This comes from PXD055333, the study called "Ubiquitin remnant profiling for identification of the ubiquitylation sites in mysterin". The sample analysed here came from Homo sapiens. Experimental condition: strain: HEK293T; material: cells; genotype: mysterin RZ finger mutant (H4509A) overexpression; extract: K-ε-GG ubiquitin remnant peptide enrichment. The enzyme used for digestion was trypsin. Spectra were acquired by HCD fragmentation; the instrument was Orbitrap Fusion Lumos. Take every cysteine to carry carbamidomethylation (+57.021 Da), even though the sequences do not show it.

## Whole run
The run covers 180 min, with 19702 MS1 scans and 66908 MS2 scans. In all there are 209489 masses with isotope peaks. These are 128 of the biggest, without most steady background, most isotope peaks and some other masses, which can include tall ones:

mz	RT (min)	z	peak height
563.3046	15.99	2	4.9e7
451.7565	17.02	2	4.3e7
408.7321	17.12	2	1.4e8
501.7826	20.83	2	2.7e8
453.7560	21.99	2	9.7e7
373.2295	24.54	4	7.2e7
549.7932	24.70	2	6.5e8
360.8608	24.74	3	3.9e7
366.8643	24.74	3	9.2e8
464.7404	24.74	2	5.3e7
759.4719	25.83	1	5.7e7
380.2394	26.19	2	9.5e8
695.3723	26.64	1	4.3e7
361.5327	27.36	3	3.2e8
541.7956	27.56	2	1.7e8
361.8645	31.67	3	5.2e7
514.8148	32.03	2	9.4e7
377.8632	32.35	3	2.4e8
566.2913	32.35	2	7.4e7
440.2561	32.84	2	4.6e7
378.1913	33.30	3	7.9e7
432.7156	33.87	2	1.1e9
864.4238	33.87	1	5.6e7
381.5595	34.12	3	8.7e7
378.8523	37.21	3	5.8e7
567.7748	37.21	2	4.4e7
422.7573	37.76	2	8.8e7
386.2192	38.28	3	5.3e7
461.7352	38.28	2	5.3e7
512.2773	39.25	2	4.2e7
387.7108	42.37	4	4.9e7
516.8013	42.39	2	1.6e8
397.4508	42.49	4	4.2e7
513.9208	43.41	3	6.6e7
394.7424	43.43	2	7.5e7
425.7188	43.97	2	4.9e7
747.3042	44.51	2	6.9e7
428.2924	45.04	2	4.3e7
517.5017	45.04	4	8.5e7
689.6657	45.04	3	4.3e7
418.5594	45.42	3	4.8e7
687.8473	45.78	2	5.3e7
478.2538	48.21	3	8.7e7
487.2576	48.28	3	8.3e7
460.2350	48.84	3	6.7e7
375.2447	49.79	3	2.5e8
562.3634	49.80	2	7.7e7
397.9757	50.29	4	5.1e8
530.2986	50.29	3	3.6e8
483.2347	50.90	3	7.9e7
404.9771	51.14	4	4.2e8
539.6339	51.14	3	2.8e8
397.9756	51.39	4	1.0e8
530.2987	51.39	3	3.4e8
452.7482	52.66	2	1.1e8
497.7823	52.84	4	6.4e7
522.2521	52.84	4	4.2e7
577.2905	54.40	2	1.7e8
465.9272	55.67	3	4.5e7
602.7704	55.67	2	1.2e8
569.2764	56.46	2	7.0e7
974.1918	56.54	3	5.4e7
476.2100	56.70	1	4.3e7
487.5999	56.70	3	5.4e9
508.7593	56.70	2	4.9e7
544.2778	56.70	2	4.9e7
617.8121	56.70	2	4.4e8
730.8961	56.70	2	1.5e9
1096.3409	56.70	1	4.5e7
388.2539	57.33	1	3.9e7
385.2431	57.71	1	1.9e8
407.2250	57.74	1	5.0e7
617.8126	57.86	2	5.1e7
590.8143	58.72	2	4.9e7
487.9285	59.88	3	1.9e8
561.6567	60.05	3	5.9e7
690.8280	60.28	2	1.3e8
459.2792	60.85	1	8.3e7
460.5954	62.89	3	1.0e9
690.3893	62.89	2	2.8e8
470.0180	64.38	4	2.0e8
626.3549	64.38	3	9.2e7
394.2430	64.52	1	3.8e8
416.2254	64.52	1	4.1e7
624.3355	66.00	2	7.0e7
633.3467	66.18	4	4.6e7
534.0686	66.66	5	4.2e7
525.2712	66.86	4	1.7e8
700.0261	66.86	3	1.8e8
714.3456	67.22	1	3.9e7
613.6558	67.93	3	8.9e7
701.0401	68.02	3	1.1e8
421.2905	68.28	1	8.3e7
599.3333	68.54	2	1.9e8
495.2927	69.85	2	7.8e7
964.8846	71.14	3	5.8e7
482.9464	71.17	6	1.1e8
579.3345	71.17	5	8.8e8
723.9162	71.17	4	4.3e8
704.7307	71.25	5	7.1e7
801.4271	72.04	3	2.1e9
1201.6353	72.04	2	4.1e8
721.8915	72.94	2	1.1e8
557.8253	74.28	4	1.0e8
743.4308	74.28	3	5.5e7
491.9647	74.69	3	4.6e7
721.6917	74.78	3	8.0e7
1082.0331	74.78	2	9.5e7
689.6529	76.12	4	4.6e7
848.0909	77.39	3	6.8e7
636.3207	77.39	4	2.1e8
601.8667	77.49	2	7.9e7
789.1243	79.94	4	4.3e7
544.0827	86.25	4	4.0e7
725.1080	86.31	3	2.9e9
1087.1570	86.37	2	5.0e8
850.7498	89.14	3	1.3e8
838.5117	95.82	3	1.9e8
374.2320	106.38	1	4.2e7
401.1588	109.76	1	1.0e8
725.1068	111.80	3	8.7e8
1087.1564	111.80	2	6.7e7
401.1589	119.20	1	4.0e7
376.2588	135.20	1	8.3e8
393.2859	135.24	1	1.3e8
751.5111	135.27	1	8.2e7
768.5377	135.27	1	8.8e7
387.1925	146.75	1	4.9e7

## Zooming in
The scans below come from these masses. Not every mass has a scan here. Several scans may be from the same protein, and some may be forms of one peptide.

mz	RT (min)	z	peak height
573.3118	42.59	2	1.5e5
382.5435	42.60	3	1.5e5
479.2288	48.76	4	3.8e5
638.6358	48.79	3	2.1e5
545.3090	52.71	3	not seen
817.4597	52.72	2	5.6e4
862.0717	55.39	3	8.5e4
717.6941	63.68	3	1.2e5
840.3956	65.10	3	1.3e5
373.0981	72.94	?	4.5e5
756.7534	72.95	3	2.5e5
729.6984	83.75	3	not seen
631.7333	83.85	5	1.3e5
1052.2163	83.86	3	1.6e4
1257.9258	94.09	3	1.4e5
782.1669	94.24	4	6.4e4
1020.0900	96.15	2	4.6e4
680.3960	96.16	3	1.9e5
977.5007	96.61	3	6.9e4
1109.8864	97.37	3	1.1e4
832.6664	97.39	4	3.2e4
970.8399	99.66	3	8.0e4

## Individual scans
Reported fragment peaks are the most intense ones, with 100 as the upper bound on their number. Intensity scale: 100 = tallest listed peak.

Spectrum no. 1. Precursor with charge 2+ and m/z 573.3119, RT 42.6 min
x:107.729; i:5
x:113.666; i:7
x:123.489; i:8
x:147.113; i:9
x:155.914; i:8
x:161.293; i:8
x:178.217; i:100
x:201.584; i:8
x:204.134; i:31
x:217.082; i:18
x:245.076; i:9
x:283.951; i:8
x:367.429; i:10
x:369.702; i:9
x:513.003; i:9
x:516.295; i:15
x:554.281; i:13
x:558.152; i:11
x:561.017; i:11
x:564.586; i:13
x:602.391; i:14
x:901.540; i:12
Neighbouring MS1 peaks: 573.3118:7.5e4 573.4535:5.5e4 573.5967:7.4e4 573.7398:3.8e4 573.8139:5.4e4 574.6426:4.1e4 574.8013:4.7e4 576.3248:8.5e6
Best hit: DEGK(+114.04)TIAIGK
Probability correct: 90%
Source protein: Eukaryotic peptide chain release factor GTP-binding subunit ERF3A (GSPT1, P15170) (or a close relative)
Fragment matches:
ion	m/z
y1	147.113
y2	204.134
y6	602.391
y8	901.540
b2	245.076
a2	217.082

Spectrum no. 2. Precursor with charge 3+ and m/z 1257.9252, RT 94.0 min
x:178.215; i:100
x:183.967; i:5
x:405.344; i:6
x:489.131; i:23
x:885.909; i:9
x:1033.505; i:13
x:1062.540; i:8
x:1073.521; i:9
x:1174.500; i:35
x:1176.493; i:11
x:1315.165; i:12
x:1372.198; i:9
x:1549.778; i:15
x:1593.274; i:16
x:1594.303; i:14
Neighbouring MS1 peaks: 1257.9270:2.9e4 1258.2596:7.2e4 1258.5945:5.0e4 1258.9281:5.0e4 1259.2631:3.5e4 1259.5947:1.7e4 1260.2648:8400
Best hit: unknown

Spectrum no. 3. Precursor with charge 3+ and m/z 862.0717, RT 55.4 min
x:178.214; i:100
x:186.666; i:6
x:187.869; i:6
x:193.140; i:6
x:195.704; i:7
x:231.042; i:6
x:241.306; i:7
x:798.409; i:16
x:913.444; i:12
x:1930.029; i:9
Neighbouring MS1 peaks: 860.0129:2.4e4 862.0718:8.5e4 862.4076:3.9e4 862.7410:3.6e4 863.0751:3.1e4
Best hit: TNTPK(+114.04)AISEEEEEVDPNTQNPK
Probability correct: 60%
Source protein: Huntingtin (HTT, P42858), if the peptide is right
Fragment matches:
ion	m/z
y7	798.409
y8	913.444

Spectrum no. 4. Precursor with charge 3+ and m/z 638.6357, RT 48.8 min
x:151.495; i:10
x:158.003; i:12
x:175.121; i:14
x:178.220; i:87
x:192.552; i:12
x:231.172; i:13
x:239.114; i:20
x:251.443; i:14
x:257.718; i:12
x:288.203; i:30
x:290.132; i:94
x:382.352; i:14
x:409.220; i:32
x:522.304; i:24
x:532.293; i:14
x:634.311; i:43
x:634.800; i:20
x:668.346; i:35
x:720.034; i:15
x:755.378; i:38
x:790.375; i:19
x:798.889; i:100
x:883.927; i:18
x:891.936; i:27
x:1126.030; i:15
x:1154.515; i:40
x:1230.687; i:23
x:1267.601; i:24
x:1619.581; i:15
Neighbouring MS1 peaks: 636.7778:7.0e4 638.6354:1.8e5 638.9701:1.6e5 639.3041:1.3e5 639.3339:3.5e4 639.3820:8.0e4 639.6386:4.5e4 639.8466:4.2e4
Best hit: MWSK(+114.04)LNNEEHNELR
Probability correct: 99%
Source protein: Receptor-interacting serine/threonine-protein kinase 1 (RIPK1, Q13546)
Fragment matches:
ion	m/z
y1	175.121
y2	288.203
y5	668.346
y9	1154.515
y10	1267.601
y10^2+	634.311
y11^2+	755.378
y12^2+	798.889
y13^2+	891.936
y12-NH3^2+	790.375
a2	290.132

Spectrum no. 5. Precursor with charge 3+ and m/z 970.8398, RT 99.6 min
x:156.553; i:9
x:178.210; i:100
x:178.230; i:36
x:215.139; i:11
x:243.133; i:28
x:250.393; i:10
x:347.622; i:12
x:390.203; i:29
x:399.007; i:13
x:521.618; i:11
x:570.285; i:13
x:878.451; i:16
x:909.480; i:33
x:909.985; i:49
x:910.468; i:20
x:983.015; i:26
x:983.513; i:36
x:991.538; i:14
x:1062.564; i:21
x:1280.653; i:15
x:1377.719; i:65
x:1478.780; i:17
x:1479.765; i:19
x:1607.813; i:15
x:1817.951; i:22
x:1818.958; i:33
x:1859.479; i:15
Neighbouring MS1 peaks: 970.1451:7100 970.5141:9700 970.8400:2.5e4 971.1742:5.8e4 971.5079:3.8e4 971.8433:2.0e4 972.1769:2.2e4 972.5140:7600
Best hit: ELFVQSEIFPLETPAFAIK(+114.04)EQGFR
Probability correct: 90%
Source protein: GMP synthase [glutamine-hydrolyzing] (GMPS, P49915)
Fragment matches:
ion	m/z
y6	878.451
y7	991.538
y8	1062.564
y10	1280.653
y11	1377.719
y12	1478.780
y13	1607.813
y15	1817.951
y15^2+	909.480
y16^2+	983.015
b2	243.133
b3	390.203
a2	215.139
y15^2+ 13C	909.985
y16^2+ 13C	983.513
y15 13C	1818.958

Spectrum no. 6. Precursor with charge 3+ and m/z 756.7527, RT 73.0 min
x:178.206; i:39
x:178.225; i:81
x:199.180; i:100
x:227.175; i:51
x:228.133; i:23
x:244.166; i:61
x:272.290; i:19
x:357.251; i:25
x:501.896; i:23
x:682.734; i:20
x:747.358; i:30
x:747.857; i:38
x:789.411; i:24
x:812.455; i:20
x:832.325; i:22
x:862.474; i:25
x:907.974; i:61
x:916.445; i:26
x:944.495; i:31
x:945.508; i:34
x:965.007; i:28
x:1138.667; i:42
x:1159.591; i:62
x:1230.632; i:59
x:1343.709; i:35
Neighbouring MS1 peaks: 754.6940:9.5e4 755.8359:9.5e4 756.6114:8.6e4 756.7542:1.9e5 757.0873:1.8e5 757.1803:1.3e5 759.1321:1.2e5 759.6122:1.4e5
Best hit: IIINPSSSLLASQDETK(+114.04)LPK
Probability correct: 99%
Source protein: E3 ubiquitin-protein ligase RNF216 (RNF216, Q9NWF9)
Fragment matches:
ion	m/z
y2	244.166
y3	357.251
y7	944.495
y9	1159.591
y10	1230.632
y11	1343.709
y16^2+	907.974
y17^2+	965.007
b2	227.175
b8	812.455
a2	199.180
internal IN	228.133

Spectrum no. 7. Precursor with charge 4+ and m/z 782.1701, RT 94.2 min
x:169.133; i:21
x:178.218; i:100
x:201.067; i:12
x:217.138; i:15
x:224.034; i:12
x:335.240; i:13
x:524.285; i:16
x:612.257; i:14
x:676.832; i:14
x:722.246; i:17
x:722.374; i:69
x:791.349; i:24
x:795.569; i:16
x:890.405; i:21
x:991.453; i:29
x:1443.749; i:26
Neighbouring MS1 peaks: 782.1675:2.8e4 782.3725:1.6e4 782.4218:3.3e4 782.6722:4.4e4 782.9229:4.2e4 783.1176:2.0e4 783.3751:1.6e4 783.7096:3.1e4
Best hit: LMQITSLHSLNAFLLPIK(+114.04)TVGVQGDCR
Probability correct: 60%
Source protein: GMP synthase [glutamine-hydrolyzing] (GMPS, P49915), if the peptide is right
Fragment matches:
ion	m/z
y7	791.349
y8	890.405
y9	991.453
y12	1443.749
y12^2+	722.374
a2	217.138

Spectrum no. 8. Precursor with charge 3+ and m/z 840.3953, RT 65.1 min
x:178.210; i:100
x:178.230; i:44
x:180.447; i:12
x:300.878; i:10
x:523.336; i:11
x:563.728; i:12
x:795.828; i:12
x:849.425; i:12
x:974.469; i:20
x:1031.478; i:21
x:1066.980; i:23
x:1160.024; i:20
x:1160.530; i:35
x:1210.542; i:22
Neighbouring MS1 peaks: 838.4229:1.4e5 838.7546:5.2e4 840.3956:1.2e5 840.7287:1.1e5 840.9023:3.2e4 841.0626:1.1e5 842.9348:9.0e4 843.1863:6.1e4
Best hit: VTGEADVEFATHEDAVAAMAK(+114.04)DK
Probability correct: 50%
Close rivals: VTGEADVEFATHEDAVAAMAKDK(+114.04) (10%)
Too few site-determining ions to place the modification firmly.
Source protein: Heterogeneous nuclear ribonucleoprotein H2 (HNRNPH2, P55795), if the peptide is right
Fragment matches under the best match:
ion	m/z
y18^2+	1031.478
y19^2+	1066.980
y21^2+	1160.024
y22^2+	1210.542
y21^2+ 13C	1160.530

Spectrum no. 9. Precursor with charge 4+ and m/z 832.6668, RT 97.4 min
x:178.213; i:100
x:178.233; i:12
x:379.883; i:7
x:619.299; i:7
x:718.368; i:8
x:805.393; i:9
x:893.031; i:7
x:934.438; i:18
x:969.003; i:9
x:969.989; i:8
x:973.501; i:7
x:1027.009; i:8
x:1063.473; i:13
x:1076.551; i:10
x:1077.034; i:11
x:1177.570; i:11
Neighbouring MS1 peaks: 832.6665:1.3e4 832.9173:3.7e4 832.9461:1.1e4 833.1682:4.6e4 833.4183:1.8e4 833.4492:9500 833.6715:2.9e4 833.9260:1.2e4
Best hit: PTFPGIEEK(+114.04)FRPFYLSQLEESVEEDVK
Probability correct: 90%
Source protein: Receptor-interacting serine/threonine-protein kinase 1 (RIPK1, Q13546)
Fragment matches:
ion	m/z
y5	619.299
y6	718.368
y7	805.393
y8	934.438
y9	1063.473
b15^2+	969.003
b17^2+	1076.551

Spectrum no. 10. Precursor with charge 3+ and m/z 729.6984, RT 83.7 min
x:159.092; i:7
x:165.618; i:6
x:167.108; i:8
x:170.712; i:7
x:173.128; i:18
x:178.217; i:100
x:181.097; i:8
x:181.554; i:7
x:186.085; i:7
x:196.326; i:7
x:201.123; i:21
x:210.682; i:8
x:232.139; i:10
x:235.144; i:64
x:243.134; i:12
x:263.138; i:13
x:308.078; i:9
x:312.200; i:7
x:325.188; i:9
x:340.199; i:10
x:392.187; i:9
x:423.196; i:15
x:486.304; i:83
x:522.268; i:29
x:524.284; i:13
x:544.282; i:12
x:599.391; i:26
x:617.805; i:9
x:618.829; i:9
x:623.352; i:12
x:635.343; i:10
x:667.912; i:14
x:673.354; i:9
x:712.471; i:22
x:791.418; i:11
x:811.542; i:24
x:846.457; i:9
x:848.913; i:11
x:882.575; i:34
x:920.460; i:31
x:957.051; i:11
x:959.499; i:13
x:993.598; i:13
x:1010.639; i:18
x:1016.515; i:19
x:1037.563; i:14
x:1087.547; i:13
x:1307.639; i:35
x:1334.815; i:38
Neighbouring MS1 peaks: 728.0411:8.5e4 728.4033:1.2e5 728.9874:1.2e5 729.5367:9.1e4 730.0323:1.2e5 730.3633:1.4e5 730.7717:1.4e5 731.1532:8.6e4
Best hit: YVEVFK(+114.04)SNSVEMDWVLK
Probability correct: 90%
Source protein: Heterogeneous nuclear ribonucleoprotein H2 (HNRNPH2, P55795)
Fragment matches:
ion	m/z
y6	791.418
y7	920.460
y11	1307.639
y13^2+	848.913
b2	263.138
b3	392.187
a2	235.144
imm(W)	159.092

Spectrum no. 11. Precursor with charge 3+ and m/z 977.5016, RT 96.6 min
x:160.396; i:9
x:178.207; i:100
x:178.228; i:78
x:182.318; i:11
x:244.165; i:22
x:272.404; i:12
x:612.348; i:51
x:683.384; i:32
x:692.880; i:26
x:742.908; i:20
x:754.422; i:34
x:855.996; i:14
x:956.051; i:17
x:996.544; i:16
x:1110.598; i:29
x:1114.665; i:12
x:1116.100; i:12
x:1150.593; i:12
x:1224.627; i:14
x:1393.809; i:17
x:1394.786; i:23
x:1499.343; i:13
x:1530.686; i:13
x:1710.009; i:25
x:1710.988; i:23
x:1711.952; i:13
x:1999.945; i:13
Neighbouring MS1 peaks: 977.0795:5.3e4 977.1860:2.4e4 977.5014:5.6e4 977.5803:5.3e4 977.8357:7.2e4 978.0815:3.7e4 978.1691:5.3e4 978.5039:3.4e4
Best hit: LPSSVFASEFEEDVGLLNK(+114.04)AAPVSGPR
Probability correct: 90%
Source protein: Protein LTV1 homolog (LTV1, Q96GA3)
Fragment matches:
ion	m/z
y6	612.348
y7	683.384
y8	754.422
y9	996.544
y10	1110.598
y13	1393.809
y21^2+	1150.593

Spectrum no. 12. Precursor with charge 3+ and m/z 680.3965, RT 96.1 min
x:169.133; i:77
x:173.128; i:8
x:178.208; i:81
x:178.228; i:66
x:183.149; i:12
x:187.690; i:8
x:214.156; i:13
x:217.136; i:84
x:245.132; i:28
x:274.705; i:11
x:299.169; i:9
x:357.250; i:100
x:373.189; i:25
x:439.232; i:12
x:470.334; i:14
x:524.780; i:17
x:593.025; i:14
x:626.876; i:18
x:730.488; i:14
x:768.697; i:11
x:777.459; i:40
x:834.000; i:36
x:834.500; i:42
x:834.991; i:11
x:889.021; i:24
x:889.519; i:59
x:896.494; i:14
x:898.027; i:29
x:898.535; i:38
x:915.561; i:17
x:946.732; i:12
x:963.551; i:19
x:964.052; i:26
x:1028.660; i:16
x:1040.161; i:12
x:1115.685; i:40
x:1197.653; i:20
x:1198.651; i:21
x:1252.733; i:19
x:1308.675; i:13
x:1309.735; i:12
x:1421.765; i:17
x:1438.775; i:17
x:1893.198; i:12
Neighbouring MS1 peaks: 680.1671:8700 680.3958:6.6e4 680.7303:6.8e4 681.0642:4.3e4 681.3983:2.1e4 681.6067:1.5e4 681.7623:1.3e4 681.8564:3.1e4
Best hit: LMQITSLHSLNAFLLPIK
Probability correct: 99%
Source protein: GMP synthase [glutamine-hydrolyzing] (GMPS, P49915)
Fragment matches:
ion	m/z
y3	357.250
y4	470.334
y6	730.488
y8	915.561
y9	1028.660
y10	1115.685
y11	1252.733
y11^2+	626.876
y14^2+	777.459
y15^2+	834.000
y16^2+	898.027
y17^2+	963.551
b2	245.132
b3	373.189
y8-NH3	898.535
y16-H2O^2+	889.021
y16-NH3^2+	889.519
a2	217.136
internal TSLH	439.232
y15^2+ 13C	834.500
y17^2+ 13C	964.052

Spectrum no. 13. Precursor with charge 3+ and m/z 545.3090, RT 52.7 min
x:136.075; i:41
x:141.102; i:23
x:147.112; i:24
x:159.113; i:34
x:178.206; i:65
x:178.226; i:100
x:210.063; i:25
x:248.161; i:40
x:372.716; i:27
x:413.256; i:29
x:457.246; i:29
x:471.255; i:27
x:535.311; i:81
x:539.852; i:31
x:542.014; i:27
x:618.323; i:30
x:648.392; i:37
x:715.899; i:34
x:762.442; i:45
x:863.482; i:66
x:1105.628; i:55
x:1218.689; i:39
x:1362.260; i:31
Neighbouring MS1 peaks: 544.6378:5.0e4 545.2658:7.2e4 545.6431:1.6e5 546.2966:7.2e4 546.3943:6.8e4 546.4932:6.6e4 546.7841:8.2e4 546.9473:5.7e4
Best hit: VSTQLK(+114.04)TNLTSVTK
Probability correct: 99%
Source protein: Huntingtin (HTT, P42858)
Fragment matches:
ion	m/z
y1	147.112
y2	248.161
y5	535.311
y6	648.392
y7	762.442
y8	863.482
y9	1105.628
y10	1218.689
y7-H2O^2+	372.716
y12-NH3^2+	715.899
a2	159.113

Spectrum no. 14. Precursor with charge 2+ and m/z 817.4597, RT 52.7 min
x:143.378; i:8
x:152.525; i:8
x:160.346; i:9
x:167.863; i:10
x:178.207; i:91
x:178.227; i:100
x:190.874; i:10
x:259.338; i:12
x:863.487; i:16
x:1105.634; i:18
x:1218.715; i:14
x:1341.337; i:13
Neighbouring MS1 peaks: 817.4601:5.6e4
The same neutral mass as scan 13, at another charge and at about the same time. Recurring here: that scan's y8, y9 and y10.
Best hit: VSTQLK(+114.04)TNLTSVTK
Probability correct: 60%
Source protein: Huntingtin (HTT, P42858), if the peptide is right
Fragment matches:
ion	m/z
y8	863.487
y9	1105.634
y10	1218.715

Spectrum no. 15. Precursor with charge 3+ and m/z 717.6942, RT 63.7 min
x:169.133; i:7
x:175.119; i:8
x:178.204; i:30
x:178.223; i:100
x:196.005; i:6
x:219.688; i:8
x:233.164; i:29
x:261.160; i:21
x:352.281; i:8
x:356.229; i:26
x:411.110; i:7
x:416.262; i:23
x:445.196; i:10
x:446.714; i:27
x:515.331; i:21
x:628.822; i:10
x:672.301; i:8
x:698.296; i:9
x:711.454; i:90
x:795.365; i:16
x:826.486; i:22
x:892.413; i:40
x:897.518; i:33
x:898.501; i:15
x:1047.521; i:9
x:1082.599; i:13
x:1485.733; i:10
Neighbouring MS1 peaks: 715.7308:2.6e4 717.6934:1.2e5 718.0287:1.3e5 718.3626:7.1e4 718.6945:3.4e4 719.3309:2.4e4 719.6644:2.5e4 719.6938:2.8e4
Best hit: LFYK(+114.04)CDQGQADPVVAVAR
Probability correct: 99%
Source protein: Huntingtin (HTT, P42858)
Fragment matches:
ion	m/z
y1	175.119
y4	416.262
y5	515.331
y7	711.454
y7^2+	356.229
y8	826.486
y9	897.518
y11	1082.599
b2	261.160
a2	233.164

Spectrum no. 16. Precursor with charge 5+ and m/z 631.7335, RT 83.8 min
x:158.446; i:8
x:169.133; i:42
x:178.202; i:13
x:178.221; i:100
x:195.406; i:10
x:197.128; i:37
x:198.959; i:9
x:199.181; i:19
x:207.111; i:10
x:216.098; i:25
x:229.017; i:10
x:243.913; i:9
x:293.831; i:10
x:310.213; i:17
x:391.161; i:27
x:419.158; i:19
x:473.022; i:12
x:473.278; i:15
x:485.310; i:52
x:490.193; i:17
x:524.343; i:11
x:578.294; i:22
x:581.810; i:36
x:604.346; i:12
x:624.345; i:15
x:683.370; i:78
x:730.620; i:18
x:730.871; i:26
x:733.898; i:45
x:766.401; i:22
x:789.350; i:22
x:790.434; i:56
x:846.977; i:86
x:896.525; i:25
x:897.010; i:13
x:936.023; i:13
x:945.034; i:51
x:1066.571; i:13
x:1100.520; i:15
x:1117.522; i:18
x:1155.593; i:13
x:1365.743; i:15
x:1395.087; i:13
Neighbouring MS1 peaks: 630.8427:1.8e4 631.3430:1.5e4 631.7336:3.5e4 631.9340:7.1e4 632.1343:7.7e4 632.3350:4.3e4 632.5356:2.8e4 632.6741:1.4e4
Best hit: ESGYAGK(+114.04)ISQMPVILTPLHFDRDPLQK
Probability correct: 90%
Source protein: GMP synthase [glutamine-hydrolyzing] (GMPS, P49915)
Fragment matches:
ion	m/z
y4	485.310
y9	1155.593
y9^2+	578.294
y11	1365.743
y11^2+	683.370
y12^2+	733.898
y13^2+	790.434
y14^2+	846.977
y15^2+	896.525
y16^2+	945.034
y16-H2O^2+	936.023
b4-H2O	419.158
b5-H2O	490.193
b7-H2O	789.350
b10-H2O	1117.522
internal PV-CO	169.133
internal PV	197.128
internal SQ	216.098
internal PVI	310.213
internal PVILT	524.343
internal PLHFDR	766.401

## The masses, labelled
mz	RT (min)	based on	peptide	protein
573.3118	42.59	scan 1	DEGK(+114.04)TIAIGK	GSPT1 (or a close relative)
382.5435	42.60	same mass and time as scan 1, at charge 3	DEGK(+114.04)TIAIGK	GSPT1 (or a close relative)
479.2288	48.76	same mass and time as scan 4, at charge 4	MWSK(+114.04)LNNEEHNELR	RIPK1
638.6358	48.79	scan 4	MWSK(+114.04)LNNEEHNELR	RIPK1
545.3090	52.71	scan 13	VSTQLK(+114.04)TNLTSVTK	HTT
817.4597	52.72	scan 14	VSTQLK(+114.04)TNLTSVTK (uncertain)	HTT, if the peptide is right
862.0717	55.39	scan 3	TNTPK(+114.04)AISEEEEEVDPNTQNPK (uncertain)	HTT, if the peptide is right
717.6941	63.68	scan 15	LFYK(+114.04)CDQGQADPVVAVAR	HTT
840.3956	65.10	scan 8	VTGEADVEFATHEDAVAAMAK(+114.04)DK (only a guess)	HNRNPH2, if the peptide is right
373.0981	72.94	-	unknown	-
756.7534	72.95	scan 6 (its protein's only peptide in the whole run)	IIINPSSSLLASQDETK(+114.04)LPK	RNF216 (rests on one peptide)
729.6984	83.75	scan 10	YVEVFK(+114.04)SNSVEMDWVLK	HNRNPH2
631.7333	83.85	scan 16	ESGYAGK(+114.04)ISQMPVILTPLHFDRDPLQK	GMPS
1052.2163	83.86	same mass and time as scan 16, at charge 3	ESGYAGK(+114.04)ISQMPVILTPLHFDRDPLQK	GMPS
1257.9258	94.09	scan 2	unknown	-
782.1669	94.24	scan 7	LMQITSLHSLNAFLLPIK(+114.04)TVGVQGDCR (uncertain)	GMPS, if the peptide is right
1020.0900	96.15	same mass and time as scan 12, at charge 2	LMQITSLHSLNAFLLPIK	GMPS
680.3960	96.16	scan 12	LMQITSLHSLNAFLLPIK	GMPS
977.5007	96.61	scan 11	LPSSVFASEFEEDVGLLNK(+114.04)AAPVSGPR	LTV1
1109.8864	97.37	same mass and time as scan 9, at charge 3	PTFPGIEEK(+114.04)FRPFYLSQLEESVEEDVK	RIPK1
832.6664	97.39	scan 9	PTFPGIEEK(+114.04)FRPFYLSQLEESVEEDVK	RIPK1
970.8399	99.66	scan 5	ELFVQSEIFPLETPAFAIK(+114.04)EQGFR	GMPS

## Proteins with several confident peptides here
- Scans 4 and 9: 2 peptides of Receptor-interacting serine/threonine-protein kinase 1 (RIPK1, Q13546). These scans cover residues 164-177 and 276-302 of its 671 residues.
- Scans 5, 12 and 16: 3 peptides of GMP synthase [glutamine-hydrolyzing] (GMPS, P49915). These scans cover residues 47-70, 498-515 and 601-627 of its 693 residues. Scan 7 may belong here too.
- Scans 13 and 15: 2 peptides of Huntingtin (HTT, P42858). These scans cover residues 938-955 and 1397-1410 of its 3142 residues. Scans 3 and 14 may belong here too.